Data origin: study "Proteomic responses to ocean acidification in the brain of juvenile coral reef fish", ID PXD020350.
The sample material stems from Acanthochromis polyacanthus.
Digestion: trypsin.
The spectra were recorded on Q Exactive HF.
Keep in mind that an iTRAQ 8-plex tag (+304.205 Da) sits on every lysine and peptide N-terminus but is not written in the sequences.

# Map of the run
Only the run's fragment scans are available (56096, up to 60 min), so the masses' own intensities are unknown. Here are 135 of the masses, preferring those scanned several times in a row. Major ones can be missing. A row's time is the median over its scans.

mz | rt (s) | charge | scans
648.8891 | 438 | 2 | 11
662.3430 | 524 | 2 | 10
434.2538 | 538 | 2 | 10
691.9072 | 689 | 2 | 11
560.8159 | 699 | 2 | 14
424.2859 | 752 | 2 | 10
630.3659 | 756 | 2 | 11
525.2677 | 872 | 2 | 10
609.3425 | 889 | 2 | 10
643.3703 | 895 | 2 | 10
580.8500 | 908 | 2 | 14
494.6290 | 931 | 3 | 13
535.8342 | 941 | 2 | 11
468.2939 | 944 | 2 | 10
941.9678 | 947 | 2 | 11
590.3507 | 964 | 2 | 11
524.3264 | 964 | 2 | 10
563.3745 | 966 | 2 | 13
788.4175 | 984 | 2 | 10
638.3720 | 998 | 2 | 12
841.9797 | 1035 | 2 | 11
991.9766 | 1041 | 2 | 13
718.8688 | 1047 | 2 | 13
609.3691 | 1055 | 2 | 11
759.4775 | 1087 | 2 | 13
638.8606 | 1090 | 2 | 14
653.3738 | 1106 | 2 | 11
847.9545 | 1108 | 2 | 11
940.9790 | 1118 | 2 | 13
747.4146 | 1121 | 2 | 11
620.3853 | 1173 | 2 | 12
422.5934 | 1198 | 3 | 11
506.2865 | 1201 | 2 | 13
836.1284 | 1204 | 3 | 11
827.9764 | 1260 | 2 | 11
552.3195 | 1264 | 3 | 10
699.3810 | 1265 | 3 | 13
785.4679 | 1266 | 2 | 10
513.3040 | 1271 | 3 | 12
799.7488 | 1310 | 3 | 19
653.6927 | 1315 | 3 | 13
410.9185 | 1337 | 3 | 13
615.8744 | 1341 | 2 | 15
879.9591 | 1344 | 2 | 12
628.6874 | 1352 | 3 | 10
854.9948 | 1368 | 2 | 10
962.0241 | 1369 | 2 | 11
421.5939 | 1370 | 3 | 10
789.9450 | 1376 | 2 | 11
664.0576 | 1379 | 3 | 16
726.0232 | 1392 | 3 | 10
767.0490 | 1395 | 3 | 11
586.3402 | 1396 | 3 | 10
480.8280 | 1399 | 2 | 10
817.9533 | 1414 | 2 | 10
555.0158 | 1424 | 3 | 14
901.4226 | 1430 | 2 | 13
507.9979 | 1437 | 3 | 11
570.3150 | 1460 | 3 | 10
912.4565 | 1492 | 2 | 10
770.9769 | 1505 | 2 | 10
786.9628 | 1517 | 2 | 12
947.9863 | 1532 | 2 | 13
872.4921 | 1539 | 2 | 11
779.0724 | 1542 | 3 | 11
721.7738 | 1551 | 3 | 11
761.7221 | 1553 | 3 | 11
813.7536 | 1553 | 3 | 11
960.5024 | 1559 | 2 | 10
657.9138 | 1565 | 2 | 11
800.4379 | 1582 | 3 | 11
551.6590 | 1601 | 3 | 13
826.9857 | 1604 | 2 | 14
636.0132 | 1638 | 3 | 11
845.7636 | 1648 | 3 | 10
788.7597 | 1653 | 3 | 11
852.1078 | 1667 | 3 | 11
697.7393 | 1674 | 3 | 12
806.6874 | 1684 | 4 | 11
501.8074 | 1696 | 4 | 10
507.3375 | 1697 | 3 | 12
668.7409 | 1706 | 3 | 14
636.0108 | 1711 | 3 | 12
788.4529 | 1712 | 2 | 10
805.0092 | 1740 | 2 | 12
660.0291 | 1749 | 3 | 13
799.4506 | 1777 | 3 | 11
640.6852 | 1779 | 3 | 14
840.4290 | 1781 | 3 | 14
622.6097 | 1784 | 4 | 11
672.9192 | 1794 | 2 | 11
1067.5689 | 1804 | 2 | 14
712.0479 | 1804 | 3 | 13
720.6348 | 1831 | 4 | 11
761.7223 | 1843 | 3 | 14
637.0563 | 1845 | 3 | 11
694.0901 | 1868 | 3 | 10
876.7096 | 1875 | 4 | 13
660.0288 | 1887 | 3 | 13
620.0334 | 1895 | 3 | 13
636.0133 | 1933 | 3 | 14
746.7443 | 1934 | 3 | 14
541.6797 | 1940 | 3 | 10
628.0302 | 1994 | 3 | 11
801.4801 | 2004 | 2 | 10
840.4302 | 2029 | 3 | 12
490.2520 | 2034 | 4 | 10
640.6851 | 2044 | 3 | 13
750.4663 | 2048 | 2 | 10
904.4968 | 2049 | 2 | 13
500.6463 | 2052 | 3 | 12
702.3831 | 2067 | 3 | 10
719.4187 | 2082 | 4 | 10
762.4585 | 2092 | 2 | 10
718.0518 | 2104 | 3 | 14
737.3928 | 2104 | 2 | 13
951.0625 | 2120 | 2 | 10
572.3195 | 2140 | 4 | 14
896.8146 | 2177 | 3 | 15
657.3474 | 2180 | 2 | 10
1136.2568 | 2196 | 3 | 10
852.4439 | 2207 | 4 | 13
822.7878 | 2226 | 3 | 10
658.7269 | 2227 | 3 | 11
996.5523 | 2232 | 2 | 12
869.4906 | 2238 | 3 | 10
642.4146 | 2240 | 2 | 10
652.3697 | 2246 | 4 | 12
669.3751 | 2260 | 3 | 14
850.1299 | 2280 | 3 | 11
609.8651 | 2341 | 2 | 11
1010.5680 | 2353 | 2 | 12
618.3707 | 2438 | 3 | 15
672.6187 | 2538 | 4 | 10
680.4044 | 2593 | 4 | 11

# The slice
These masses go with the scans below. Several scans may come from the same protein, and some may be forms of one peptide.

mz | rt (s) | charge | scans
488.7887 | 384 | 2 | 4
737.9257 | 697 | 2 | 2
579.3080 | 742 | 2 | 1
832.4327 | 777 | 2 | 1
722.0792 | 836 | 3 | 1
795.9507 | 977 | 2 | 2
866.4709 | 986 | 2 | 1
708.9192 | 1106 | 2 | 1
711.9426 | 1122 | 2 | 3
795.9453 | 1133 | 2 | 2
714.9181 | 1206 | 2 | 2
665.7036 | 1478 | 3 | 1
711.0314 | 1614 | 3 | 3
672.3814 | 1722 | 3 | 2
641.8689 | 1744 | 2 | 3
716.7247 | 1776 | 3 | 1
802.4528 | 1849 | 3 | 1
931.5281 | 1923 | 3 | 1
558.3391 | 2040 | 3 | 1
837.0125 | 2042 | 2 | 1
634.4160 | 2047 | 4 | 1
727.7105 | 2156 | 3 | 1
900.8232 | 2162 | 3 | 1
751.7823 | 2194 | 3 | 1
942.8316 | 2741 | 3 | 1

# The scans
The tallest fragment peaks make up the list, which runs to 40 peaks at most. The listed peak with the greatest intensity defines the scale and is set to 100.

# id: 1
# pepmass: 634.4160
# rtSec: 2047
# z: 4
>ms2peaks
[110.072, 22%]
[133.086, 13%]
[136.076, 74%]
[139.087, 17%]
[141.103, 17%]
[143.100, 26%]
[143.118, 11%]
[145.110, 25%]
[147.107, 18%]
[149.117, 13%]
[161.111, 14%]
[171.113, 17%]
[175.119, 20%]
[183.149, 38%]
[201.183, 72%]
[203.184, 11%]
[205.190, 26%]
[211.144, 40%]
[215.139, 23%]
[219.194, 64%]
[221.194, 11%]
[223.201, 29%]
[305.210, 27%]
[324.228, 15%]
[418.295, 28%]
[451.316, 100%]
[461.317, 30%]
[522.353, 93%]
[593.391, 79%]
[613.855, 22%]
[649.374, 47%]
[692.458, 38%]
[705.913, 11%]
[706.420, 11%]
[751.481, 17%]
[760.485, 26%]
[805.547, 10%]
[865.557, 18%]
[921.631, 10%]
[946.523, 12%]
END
Peak labels: 305.210 is intact tag, 324.228 is int. PLI, 418.295 is b1, 451.316 is y1, 461.317 is b3++, 522.353 is y2, 593.391 is y3, 692.458 is y4, 751.481 is b9-H2O++, 760.485 is b9++, 805.547 is y5, 865.557 is b11++, 921.631 is b3
Leading candidate: LAKPLSSLTPLIVAAK, 99%

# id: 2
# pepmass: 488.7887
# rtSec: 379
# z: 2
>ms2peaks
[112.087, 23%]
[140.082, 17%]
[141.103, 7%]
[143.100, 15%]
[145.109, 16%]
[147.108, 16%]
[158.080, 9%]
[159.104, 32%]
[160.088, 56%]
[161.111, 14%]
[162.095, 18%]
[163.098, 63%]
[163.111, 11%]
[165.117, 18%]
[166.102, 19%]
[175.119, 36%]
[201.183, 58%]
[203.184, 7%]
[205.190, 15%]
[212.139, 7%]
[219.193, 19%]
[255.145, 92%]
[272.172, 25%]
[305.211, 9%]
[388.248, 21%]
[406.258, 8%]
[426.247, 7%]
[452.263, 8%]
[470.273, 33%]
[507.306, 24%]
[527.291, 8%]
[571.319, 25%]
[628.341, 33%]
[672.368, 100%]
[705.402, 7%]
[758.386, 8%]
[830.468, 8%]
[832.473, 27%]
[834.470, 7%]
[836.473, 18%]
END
Peak labels: none
Leading candidate: unassigned

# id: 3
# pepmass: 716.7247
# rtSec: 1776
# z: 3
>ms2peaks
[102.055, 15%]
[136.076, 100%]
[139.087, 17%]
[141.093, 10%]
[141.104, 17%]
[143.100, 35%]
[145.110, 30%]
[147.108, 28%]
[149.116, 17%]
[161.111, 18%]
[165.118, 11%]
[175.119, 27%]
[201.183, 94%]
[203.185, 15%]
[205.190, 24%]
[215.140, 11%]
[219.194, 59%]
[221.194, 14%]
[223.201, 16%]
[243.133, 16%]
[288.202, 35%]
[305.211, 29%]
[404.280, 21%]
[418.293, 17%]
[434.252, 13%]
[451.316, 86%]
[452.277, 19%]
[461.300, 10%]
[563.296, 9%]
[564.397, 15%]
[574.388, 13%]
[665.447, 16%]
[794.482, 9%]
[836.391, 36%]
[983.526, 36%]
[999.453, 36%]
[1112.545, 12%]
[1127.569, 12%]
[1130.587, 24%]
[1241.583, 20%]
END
Peak labels: 102.055 is imm. E, 136.076 is imm. Y, 305.211 is intact tag, 434.252 is b1, 451.316 is y1, 563.296 is b2, 564.397 is y2, 665.447 is y3, 794.482 is y4, 836.391 is b5, 999.453 is b6, 1112.545 is b7, 1241.583 is b8
Leading candidate: EEASDYLELETIK, 99%

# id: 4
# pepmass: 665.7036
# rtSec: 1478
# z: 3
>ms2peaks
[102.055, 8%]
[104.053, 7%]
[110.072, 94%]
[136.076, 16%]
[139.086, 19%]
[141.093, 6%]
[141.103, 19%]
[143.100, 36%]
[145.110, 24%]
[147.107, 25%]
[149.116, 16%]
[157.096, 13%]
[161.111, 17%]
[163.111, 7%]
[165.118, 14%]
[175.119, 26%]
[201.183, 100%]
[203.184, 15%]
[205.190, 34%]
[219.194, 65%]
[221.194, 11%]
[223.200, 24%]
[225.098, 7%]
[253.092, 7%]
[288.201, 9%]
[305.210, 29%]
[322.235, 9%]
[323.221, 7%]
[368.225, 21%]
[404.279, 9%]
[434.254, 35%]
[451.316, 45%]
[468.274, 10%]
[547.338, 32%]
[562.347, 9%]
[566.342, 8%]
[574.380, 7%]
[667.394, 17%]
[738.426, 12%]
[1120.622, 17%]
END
Peak labels: 102.055 is imm. E, 110.072 is imm. H, 305.210 is intact tag, 434.254 is b1, 451.316 is y1, 547.338 is b2, 566.342 is y2, 667.394 is y3, 738.426 is y4, 1120.622 is b7
Leading candidate: ELPFTLDHATDK, 99%

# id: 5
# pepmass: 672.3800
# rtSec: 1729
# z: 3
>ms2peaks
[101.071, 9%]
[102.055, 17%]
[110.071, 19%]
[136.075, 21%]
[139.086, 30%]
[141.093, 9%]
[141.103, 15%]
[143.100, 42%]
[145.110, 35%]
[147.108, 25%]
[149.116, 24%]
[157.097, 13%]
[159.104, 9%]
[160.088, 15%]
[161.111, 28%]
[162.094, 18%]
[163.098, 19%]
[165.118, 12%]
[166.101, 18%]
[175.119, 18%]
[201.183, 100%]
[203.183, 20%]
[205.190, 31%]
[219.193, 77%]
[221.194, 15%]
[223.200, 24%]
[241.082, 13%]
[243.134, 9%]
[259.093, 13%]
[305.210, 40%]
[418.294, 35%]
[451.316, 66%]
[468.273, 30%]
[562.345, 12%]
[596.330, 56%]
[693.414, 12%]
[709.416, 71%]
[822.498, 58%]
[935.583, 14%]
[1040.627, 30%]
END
Peak labels: 101.071 is imm. Q, 102.055 is imm. E, 136.075 is imm. Y, 305.210 is intact tag, 451.316 is y1, 468.273 is b1, 562.345 is y2-NH3, 596.330 is b2, 693.414 is y3, 709.416 is b3, 822.498 is b4, 935.583 is b5
Leading candidate: YQLLIEEENQK, 99%

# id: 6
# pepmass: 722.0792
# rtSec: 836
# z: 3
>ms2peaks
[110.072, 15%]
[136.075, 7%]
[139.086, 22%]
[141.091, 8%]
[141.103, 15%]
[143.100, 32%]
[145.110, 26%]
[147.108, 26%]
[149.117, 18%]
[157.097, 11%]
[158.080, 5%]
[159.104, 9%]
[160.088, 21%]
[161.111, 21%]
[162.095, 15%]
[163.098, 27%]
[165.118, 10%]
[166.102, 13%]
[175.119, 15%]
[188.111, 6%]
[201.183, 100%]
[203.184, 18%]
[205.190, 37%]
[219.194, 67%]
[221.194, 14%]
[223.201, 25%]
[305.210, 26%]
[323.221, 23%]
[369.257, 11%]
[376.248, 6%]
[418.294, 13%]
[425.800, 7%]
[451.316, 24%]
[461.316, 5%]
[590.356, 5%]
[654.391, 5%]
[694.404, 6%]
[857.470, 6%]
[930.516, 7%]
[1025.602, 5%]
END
Peak labels: 136.075 is imm. Y, 305.210 is intact tag, 369.257 is b1++, 425.800 is b2++, 451.316 is y1, 461.316 is b3++, 590.356 is b5++, 654.391 is b6++, 694.404 is y3, 857.470 is y4
Leading candidate: KIAEEQYNEK, 90%

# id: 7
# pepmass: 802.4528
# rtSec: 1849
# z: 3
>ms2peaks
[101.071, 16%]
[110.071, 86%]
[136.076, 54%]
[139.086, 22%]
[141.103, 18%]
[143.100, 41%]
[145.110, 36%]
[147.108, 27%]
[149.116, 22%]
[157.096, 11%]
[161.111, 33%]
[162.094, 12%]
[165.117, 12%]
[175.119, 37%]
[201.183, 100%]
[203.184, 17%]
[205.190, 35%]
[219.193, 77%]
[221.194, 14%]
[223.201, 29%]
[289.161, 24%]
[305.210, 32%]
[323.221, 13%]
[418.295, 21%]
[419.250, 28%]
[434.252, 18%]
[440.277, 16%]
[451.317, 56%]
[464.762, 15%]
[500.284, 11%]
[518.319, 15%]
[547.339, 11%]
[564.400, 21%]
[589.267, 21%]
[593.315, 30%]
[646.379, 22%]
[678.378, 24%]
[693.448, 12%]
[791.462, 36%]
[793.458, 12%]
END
Peak labels: 101.071 is imm. Q, 110.071 is imm. H, 305.210 is intact tag, 434.252 is b1, 451.317 is y1, 464.762 is b5++, 500.284 is b6++, 547.339 is b2, 564.400 is y2, 593.315 is b8++, 678.378 is b3, 693.448 is y3, 791.462 is b4
Leading candidate: ELMLHAADVEGLQELK via the M+1 peak, 98%

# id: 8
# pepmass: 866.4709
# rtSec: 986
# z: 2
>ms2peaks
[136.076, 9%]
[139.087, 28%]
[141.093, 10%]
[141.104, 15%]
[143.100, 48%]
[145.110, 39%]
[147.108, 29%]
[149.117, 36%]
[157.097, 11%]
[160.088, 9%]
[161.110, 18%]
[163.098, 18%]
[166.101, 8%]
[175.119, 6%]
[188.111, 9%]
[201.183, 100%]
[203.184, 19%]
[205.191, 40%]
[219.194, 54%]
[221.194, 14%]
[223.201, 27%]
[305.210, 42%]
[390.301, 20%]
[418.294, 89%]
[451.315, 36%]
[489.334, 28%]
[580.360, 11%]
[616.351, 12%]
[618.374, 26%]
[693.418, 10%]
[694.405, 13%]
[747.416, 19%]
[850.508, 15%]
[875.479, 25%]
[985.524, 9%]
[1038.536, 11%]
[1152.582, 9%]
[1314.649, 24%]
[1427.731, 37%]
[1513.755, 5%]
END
Peak labels: 136.076 is imm. Y, 305.210 is intact tag, 390.301 is a1, 418.294 is b1, 451.315 is y1, 489.334 is b2, 580.360 is y2, 618.374 is b3, 694.405 is y3, 747.416 is b4, 875.479 is b5, 985.524 is y5, 1038.536 is b6, 1152.582 is b7, 1314.649 is y8
Leading candidate: IAEEQYNEK, 99%

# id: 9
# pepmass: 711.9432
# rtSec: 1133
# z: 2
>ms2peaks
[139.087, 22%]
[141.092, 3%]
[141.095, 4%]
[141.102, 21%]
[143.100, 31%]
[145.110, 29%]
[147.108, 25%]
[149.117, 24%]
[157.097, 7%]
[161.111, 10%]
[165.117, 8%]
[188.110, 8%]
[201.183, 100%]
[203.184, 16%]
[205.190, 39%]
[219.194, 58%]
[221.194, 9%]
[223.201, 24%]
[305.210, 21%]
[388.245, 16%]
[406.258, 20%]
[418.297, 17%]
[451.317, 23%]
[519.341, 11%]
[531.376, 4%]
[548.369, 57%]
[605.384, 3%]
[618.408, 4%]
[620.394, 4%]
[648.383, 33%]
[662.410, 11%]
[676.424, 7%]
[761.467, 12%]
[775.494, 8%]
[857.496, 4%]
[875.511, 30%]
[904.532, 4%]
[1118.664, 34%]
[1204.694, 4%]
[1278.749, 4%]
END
Peak labels: 305.210 is intact tag, 406.258 is b1, 451.317 is y1, 519.341 is b2, 548.369 is y2, 620.394 is a3, 648.383 is b3, 662.410 is y3, 761.467 is b4, 775.494 is y4, 857.496 is b5-H2O, 875.511 is b5, 904.532 is y5
Leading candidate: TLEINPK, 98%

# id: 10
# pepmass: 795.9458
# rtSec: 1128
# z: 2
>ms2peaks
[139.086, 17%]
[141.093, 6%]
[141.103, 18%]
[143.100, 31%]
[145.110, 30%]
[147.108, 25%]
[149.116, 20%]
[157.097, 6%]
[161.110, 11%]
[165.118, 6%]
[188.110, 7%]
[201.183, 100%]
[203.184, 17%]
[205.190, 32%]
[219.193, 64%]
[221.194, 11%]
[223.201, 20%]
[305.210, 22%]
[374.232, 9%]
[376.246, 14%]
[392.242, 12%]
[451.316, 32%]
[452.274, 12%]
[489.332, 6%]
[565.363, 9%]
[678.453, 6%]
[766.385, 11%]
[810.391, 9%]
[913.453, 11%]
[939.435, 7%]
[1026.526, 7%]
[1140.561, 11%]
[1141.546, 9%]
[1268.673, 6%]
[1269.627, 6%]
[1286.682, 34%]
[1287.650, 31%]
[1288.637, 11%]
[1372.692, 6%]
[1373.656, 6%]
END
Peak labels: 305.210 is intact tag, 392.242 is b1, 451.316 is y1, 565.363 is y2, 766.385 is b5, 913.453 is b6, 1026.526 is b7
Leading candidate: SGTSEFLNK, 90%

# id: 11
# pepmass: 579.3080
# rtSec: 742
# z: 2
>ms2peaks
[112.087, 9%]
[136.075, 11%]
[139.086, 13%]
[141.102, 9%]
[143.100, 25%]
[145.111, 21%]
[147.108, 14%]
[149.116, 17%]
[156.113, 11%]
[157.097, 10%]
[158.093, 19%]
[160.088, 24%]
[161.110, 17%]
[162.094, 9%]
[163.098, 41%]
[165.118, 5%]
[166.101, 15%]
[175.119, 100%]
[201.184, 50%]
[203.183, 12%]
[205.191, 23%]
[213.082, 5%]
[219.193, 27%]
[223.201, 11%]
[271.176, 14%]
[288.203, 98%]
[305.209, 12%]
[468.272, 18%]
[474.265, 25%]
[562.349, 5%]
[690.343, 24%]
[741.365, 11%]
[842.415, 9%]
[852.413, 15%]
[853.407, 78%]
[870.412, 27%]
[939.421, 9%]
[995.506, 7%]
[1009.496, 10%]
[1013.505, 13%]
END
Peak labels: 112.087 is imm. R-NH3, 136.075 is imm. Y, 158.093 is y1-NH3, 175.119 is y1, 271.176 is y2-NH3, 288.203 is y2, 305.209 is intact tag, 468.272 is b1, 474.265 is y4, 690.343 is y6, 741.365 is b4, 842.415 is a5, 852.413 is b5-H2O, 870.412 is b5
Leading candidate: YSEGEIR, 99%

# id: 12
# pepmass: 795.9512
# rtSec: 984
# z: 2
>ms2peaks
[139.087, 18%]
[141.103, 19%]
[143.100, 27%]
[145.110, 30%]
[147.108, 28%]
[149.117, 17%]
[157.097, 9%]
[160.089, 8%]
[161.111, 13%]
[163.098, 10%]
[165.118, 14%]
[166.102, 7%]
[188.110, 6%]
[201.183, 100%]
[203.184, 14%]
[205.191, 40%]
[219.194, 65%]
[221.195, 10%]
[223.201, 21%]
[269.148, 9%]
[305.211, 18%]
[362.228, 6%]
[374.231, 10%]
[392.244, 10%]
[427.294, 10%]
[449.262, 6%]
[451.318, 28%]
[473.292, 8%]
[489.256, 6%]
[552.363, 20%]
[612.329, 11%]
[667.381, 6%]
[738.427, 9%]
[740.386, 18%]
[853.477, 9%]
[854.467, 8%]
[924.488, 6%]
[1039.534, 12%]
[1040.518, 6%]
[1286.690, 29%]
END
Peak labels: 305.211 is intact tag, 392.244 is b1, 449.262 is b2, 451.318 is y1, 552.363 is y2, 612.329 is b3, 738.427 is y4, 740.386 is b4, 853.477 is b5, 1039.534 is b7
Leading candidate: SGYQLADTK, 99%

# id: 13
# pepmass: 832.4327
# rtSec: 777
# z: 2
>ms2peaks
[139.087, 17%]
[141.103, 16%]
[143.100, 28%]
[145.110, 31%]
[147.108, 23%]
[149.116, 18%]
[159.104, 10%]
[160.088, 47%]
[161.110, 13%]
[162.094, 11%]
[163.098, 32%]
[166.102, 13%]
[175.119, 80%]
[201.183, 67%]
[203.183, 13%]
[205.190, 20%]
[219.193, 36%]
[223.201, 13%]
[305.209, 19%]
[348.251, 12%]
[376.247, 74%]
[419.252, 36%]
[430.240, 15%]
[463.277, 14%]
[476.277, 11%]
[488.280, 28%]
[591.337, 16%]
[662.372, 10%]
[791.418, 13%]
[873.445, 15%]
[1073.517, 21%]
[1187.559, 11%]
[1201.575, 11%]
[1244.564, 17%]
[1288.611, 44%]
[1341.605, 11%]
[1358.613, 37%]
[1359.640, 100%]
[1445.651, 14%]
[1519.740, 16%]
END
Peak labels: 175.119 is y1, 305.209 is intact tag, 348.251 is a1, 376.247 is b1, 463.277 is b2, 488.280 is y4, 591.337 is b3, 662.372 is b4, 791.418 is b5, 873.445 is y7, 1073.517 is y9, 1201.575 is y10, 1288.611 is y11
Leading candidate: ASQAEQQEALER, 99%

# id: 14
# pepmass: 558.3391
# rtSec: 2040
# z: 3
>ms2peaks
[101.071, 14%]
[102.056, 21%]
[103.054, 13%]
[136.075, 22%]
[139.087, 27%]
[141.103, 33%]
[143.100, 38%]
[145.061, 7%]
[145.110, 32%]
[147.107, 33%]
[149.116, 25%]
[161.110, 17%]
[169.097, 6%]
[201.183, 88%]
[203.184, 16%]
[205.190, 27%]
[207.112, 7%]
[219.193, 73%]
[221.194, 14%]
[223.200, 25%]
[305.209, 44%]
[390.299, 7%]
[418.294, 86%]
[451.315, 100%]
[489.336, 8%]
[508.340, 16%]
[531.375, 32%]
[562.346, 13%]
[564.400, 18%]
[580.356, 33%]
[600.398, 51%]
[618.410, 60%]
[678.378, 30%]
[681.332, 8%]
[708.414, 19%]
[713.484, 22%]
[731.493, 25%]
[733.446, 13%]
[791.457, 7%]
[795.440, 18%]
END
Peak labels: 102.056 is imm. E, 145.061 is int. SG, 305.209 is intact tag, 390.299 is a1, 418.294 is b1, 451.315 is y1, 531.375 is b2, 562.346 is y2-H2O, 580.356 is y2, 600.398 is b3-H2O, 618.410 is b3, 708.414 is y4, 713.484 is b4-H2O, 731.493 is b4, 795.440 is y5
Leading candidate: IISIFSGAEK, 99%

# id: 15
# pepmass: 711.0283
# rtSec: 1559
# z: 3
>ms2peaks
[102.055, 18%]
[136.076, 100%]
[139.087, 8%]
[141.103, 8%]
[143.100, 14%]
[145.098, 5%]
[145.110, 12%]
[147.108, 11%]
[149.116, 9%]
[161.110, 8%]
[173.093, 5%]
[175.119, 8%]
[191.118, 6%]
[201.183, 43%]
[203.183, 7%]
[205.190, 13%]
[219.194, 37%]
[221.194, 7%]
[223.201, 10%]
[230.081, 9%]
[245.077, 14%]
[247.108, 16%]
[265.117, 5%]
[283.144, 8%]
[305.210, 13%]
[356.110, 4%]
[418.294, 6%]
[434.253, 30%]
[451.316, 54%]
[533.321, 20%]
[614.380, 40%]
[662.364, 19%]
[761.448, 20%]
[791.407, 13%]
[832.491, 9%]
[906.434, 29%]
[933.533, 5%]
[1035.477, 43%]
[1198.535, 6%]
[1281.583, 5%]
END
Peak labels: 102.055 is imm. E, 136.076 is imm. Y, 145.098 is int. TA-CO, 173.093 is int. TA, 245.077 is int. ED, 247.108 is int. YT-H2O, 265.117 is int. YT, 305.210 is intact tag, 434.253 is b1, 451.316 is y1, 533.321 is b2, 614.380 is y2, 662.364 is b3, 761.448 is y3, 791.407 is b4, 832.491 is y4, 906.434 is b5, 933.533 is y5, 1035.477 is b6, 1198.535 is b7, 1281.583 is b8-H2O
Leading candidate: EVEEDEYTAFYK, 99%

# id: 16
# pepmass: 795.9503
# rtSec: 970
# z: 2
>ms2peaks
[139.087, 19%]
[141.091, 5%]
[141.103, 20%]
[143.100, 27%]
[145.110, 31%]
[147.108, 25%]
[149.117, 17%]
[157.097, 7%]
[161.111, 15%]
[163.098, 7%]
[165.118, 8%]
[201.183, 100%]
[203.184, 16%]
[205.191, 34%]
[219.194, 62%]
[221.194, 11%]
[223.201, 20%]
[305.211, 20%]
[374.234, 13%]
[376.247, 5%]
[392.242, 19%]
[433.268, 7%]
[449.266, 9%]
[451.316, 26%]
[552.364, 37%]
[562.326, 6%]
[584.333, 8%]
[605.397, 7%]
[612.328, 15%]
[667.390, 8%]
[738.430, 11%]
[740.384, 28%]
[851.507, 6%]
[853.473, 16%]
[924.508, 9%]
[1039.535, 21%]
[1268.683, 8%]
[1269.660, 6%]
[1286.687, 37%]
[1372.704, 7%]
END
The same precursor as scan 12 and at about the same time. Shared peaks include that scan's b2, b3, b4, b5, b7, y1, y2 and y4.
Peak labels: 305.211 is intact tag, 392.242 is b1, 449.266 is b2, 451.316 is y1, 552.364 is y2, 584.333 is a3, 612.328 is b3, 667.390 is y3, 738.430 is y4, 740.384 is b4, 851.507 is y5, 853.473 is b5, 924.508 is b6, 1039.535 is b7
Leading candidate: SGYQLADTK, 99%

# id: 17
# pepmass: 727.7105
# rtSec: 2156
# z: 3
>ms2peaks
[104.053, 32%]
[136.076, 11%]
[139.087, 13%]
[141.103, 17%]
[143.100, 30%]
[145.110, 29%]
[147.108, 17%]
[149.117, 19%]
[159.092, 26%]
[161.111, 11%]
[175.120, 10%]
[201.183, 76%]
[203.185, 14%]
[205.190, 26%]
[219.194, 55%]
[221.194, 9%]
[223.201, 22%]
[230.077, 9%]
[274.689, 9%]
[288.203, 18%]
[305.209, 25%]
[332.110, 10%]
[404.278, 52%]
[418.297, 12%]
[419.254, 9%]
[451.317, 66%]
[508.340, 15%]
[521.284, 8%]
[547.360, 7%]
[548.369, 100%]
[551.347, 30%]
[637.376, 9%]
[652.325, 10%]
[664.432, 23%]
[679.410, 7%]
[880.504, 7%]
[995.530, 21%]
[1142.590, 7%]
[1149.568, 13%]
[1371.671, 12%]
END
Peak labels: 104.053 is imm. M, 230.077 is int. ND, 274.689 is y2++, 305.209 is intact tag, 332.110 is int. TDD, 404.278 is b1, 451.317 is y1, 548.369 is y2, 551.347 is b2, 664.432 is b3, 679.410 is y3, 880.504 is b5, 995.530 is b6, 1142.590 is b7, 1371.671 is b9
Leading candidate: VFITDDFNDMMPK, 99%

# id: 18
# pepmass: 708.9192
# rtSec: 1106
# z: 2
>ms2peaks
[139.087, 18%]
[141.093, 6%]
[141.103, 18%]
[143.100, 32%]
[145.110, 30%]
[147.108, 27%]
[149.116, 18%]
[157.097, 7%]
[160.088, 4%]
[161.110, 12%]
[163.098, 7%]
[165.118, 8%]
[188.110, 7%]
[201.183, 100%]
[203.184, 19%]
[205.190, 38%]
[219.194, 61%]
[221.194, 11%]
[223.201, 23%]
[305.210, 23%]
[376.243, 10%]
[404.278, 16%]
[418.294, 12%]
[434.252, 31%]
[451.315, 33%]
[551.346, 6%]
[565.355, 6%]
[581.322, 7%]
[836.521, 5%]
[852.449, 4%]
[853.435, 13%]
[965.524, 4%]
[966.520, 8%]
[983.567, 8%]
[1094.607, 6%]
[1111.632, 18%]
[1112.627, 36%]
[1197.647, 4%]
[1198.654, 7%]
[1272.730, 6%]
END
Peak labels: 305.210 is intact tag, 434.252 is b1, 451.315 is y1, 581.322 is b2, 836.521 is y5, 853.435 is b5, 966.520 is b6, 983.567 is y6
Leading candidate: EFGTNIK, 90%

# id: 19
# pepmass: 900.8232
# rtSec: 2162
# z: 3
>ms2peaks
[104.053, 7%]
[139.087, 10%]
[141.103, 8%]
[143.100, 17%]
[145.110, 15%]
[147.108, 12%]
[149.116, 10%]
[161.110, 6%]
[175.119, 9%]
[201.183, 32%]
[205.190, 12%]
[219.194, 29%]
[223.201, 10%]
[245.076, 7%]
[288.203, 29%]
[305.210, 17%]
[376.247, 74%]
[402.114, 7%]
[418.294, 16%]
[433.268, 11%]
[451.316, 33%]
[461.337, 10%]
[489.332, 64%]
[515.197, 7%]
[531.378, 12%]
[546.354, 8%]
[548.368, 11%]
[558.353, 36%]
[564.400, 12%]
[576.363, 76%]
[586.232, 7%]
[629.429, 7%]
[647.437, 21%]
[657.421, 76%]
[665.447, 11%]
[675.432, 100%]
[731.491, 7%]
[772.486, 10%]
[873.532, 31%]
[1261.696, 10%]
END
Peak labels: 104.053 is imm. M, 305.210 is intact tag, 418.294 is b1, 451.316 is y1, 531.378 is b2, 564.400 is y2, 647.437 is y3-H2O, 665.447 is y3, 731.491 is b4, 1261.696 is b9
Leading candidate: LLSLTNEDAMASNEELTIK, 90%

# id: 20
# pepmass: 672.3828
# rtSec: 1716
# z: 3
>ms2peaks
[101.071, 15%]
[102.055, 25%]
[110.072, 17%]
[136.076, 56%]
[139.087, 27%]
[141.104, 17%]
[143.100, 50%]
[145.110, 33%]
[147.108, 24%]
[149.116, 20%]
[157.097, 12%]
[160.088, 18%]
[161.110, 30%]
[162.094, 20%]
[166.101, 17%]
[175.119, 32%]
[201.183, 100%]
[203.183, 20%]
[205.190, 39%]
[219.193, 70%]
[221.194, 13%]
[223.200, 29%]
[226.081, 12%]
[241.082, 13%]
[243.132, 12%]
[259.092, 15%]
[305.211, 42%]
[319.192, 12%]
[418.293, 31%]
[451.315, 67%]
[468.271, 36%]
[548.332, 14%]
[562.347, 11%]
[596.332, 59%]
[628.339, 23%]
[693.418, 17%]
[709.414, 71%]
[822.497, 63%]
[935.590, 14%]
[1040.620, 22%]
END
Same precursor as scan 5 and at about the same time. The peaks in common include scan 5's b1, b2, b3, b4, b5, y1 and y3.
Peak labels: 101.071 is imm. Q, 102.055 is imm. E, 136.076 is imm. Y, 305.211 is intact tag, 451.315 is y1, 468.271 is b1, 562.347 is y2-NH3, 596.332 is b2, 693.418 is y3, 709.414 is b3, 822.497 is b4, 935.590 is b5
Leading candidate: YQLLIEEENQK, 99%

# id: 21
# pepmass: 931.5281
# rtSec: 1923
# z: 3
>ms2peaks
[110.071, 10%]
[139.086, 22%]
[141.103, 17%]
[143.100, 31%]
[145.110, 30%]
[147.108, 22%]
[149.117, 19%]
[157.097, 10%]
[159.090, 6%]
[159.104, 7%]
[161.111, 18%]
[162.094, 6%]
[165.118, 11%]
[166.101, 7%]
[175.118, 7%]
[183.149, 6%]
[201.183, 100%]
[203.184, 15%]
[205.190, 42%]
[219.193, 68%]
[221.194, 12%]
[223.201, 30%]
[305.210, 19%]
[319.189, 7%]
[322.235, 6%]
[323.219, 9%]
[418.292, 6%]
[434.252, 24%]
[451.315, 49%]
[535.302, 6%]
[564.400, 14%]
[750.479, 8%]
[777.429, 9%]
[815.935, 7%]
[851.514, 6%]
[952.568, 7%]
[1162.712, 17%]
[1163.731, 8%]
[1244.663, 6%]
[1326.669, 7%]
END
Peak labels: 159.090 is imm. W, 305.210 is intact tag, 434.252 is b1, 451.315 is y1, 535.302 is b2, 564.400 is y2, 750.479 is y3, 777.429 is b4, 815.935 is b8++, 851.514 is y4, 952.568 is y5, 1162.712 is y7
Leading candidate: ETLEKEYEPLTTWLK, 99%

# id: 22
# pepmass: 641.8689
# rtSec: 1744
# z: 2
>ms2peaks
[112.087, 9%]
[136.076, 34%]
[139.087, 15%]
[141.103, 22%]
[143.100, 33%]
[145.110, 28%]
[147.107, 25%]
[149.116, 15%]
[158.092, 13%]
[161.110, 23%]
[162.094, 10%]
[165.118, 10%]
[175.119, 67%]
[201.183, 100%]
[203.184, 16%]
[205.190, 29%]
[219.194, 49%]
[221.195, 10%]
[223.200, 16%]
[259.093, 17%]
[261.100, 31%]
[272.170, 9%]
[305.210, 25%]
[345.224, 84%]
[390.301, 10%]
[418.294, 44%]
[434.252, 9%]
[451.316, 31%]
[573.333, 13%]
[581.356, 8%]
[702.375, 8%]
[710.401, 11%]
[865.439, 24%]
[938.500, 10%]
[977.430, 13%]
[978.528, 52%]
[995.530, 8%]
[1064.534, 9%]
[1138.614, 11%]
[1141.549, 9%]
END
Peak labels: 112.087 is imm. R-NH3, 136.076 is imm. Y, 158.092 is y1-NH3, 175.119 is y1, 305.210 is intact tag, 345.224 is y3, 390.301 is a1, 418.294 is b1, 573.333 is y5, 581.356 is b2, 702.375 is y6, 710.401 is b3, 865.439 is y7, 938.500 is b5, 995.530 is b6
Leading candidate: LYELDGLR, 99%

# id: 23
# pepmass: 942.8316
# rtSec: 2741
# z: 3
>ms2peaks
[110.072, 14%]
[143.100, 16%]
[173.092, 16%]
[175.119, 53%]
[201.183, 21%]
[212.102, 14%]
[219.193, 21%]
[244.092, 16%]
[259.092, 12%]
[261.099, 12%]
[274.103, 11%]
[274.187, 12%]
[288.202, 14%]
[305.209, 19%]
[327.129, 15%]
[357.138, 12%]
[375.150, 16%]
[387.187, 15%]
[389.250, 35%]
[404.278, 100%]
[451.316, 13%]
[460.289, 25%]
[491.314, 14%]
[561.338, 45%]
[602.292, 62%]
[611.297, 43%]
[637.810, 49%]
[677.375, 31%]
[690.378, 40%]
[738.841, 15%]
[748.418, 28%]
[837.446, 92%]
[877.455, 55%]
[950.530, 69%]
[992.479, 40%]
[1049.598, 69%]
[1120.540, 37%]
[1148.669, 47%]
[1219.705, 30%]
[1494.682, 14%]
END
Peak labels: 173.092 is int. TA, 175.119 is y1, 244.092 is int. DQ, 274.103 is int. SAD, 288.202 is y2, 375.150 is int. TASD, 387.187 is int. ASDL, 389.250 is y3, 404.278 is b1, 460.289 is y4, 491.314 is b2, 561.338 is y5, 677.375 is b4, 690.378 is y6, 748.418 is b5, 837.446 is y7, 877.455 is b6, 950.530 is y8, 992.479 is b7, 1049.598 is y9, 1120.540 is b8, 1148.669 is y10, 1219.705 is y11, 1494.682 is b12
Leading candidate: VSADAEDQTASDLAVVLFETATLR, 90%

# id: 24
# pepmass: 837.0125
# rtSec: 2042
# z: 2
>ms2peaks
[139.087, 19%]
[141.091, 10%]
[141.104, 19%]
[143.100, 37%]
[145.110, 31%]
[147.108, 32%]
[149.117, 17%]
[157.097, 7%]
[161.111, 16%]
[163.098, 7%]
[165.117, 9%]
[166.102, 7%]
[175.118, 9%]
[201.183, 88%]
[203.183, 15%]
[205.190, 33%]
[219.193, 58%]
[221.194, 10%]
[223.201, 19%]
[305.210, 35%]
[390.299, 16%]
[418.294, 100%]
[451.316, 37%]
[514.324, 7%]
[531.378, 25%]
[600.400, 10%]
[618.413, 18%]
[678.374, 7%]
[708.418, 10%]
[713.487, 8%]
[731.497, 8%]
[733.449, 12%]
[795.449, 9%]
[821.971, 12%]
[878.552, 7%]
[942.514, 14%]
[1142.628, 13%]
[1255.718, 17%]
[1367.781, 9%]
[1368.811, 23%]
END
The same neutral mass as scan 14, at another charge and at about the same time. Recurring here: that scan's b1, b2, b3, b4, y1, y4 and y5.
Peak labels: 305.210 is intact tag, 390.299 is a1, 418.294 is b1, 451.316 is y1, 531.378 is b2, 600.400 is b3-H2O, 618.413 is b3, 708.418 is y4, 713.487 is b4-H2O, 731.497 is b4, 795.449 is y5, 878.552 is b5, 942.514 is y6, 1142.628 is y8, 1255.718 is y9
Leading candidate: IISIFSGAEK, 90%

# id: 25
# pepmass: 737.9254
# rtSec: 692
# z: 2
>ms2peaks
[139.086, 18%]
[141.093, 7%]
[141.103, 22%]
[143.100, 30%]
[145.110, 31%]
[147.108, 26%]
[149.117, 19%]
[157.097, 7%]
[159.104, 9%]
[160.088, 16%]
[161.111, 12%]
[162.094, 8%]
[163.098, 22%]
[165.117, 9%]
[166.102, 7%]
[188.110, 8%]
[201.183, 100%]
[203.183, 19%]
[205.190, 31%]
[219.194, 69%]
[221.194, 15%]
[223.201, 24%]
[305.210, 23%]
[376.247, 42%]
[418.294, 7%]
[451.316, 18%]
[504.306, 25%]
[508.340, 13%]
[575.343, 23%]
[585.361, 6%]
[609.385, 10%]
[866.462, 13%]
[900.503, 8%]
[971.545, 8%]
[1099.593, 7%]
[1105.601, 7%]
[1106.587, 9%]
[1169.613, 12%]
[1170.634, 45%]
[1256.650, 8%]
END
Peak labels: 305.210 is intact tag, 376.247 is b1, 451.316 is y1, 504.306 is b2, 508.340 is y2, 575.343 is b3, 609.385 is y3, 866.462 is b5, 900.503 is y5, 971.545 is y6, 1099.593 is y7
Leading candidate: AQAYQTGK, 99%

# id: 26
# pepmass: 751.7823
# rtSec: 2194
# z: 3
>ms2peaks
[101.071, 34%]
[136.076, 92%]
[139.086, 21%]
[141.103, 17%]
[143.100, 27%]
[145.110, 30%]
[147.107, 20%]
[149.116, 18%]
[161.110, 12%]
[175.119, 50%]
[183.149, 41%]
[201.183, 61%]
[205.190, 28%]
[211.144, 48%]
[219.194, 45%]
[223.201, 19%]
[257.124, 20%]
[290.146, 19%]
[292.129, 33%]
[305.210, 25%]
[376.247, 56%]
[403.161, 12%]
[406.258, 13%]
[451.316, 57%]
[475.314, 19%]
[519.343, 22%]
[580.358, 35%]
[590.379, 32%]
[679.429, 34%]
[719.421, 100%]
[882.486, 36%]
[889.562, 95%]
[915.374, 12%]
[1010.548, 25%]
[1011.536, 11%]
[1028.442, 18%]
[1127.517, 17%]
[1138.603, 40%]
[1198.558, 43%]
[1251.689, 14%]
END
Peak labels: 101.071 is imm. Q, 136.076 is imm. Y, 183.149 is int. IP-CO, 211.144 is int. IP, 257.124 is int. QQ, 292.129 is int. YQ, 305.210 is intact tag, 406.258 is b1, 451.316 is y1, 519.343 is b2, 580.358 is y2, 590.379 is b3, 679.429 is y3, 719.421 is b4, 882.486 is b5, 889.562 is y5, 1010.548 is b6, 1138.603 is b7, 1251.689 is b8
Leading candidate: TLAEYQQLIPLVEK, 99%

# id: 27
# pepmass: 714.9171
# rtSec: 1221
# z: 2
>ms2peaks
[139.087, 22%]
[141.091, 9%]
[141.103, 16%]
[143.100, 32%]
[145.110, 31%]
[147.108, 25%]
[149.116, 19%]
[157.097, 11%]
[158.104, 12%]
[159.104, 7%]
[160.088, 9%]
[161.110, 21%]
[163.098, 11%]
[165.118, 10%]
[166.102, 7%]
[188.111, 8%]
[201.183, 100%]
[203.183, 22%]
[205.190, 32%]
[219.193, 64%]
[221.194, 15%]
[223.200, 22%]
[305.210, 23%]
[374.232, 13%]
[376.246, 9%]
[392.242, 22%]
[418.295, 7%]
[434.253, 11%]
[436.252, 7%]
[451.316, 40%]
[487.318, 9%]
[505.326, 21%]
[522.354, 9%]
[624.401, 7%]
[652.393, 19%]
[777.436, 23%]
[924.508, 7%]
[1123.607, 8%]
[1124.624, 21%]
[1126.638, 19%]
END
Peak labels: 305.210 is intact tag, 392.242 is b1, 451.316 is y1, 487.318 is b2-H2O, 505.326 is b2, 624.401 is a3, 652.393 is b3, 777.436 is y5, 924.508 is y6
Leading candidate: SIFPGGDK, 65%

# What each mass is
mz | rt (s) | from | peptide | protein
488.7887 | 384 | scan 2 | unknown | -
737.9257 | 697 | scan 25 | AQAYQTGK | Endoplasmin (A0A3Q1HP72)
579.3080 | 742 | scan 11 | YSEGEIR | Ubiquitin carboxyl-terminal hydrolase (A0A3Q1GPI3)
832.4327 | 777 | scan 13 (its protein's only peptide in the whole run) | ASQAEQQEALER | Translocated promoter region a, nuclear basket protein (A0A3Q1GEV0) (rests on one peptide)
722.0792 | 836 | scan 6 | KIAEEQYNEK | Endoplasmin (A0A3Q1HP72)
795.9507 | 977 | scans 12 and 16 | SGYQLADTK | Endoplasmin (A0A3Q1HP72)
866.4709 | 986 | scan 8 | IAEEQYNEK | Endoplasmin (A0A3Q1HP72)
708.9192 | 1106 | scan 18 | EFGTNIK | Endoplasmin (A0A3Q1HP72)
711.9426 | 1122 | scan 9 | TLEINPK | Endoplasmin (A0A3Q1HP72)
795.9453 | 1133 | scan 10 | SGTSEFLNK | Endoplasmin (A0A3Q1HP72)
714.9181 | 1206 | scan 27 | SIFPGGDK (uncertain) | non-specific serine/threonine protein kinase (A0A3Q1GI26), if the peptide is right
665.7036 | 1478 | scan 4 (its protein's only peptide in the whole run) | ELPFTLDHATDK | Protein S100 (A0A3Q1H3K0) (rests on one peptide)
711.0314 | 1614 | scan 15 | EVEEDEYTAFYK | Endoplasmin (A0A3Q1HP72)
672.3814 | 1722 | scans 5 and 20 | YQLLIEEENQK | Ubiquitin carboxyl-terminal hydrolase (A0A3Q1GPI3)
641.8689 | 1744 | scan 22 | LYELDGLR | Ubiquitin carboxyl-terminal hydrolase (A0A3Q1GPI3)
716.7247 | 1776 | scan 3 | EEASDYLELETIK | Endoplasmin (A0A3Q1HP72)
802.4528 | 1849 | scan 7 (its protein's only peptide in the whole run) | ELMLHAADVEGLQELK via the M+1 peak | Translocated promoter region a, nuclear basket protein (A0A3Q1GEV0) (rests on one peptide)
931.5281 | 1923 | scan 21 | ETLEKEYEPLTTWLK | Endoplasmin (A0A3Q1HP72)
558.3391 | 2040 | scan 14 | IISIFSGAEK | a variant or close relative of non-specific serine/threonine protein kinase (A0A3Q1GI26)
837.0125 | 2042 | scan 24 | IISIFSGAEK | a variant or close relative of non-specific serine/threonine protein kinase (A0A3Q1GI26)
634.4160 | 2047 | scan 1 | LAKPLSSLTPLIVAAK | non-specific serine/threonine protein kinase (A0A3Q1GI26)
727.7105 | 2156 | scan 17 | VFITDDFNDMMPK | Endoplasmin (A0A3Q1HP72)
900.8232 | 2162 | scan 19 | LLSLTNEDAMASNEELTIK | Endoplasmin (A0A3Q1HP72)
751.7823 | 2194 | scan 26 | TLAEYQQLIPLVEK | Ubiquitin carboxyl-terminal hydrolase (A0A3Q1GPI3)
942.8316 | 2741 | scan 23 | VSADAEDQTASDLAVVLFETATLR | Endoplasmin (A0A3Q1HP72)

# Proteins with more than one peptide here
- Scans 1, 14 and 24: 2 peptides of non-specific serine/threonine protein kinase (A0A3Q1GI26) or of its close relatives. Scan 27 may belong here too.
- Scans 3, 6, 8, 9, 10, 12, 15, 16, 17, 18, 19, 21, 23 and 25: 13 peptides of Endoplasmin (A0A3Q1HP72). These scans cover residues 117-135, 169-177, 253-265, 352-363, 419-431, 477-486, 490-496, 612-626, 667-674, 687-693 and 704-736 of its 801 residues.
- Scans 5, 11, 20, 22 and 26: 4 peptides of Ubiquitin carboxyl-terminal hydrolase (A0A3Q1GPI3). These scans cover residues 175-182, 211-217, 267-277 and 302-315 of its 329 residues.
- Scans 7 and 13: 2 peptides of Translocated promoter region a, nuclear basket protein (A0A3Q1GEV0). These scans cover residues 971-982 and 1014-1029 of its 2084 residues.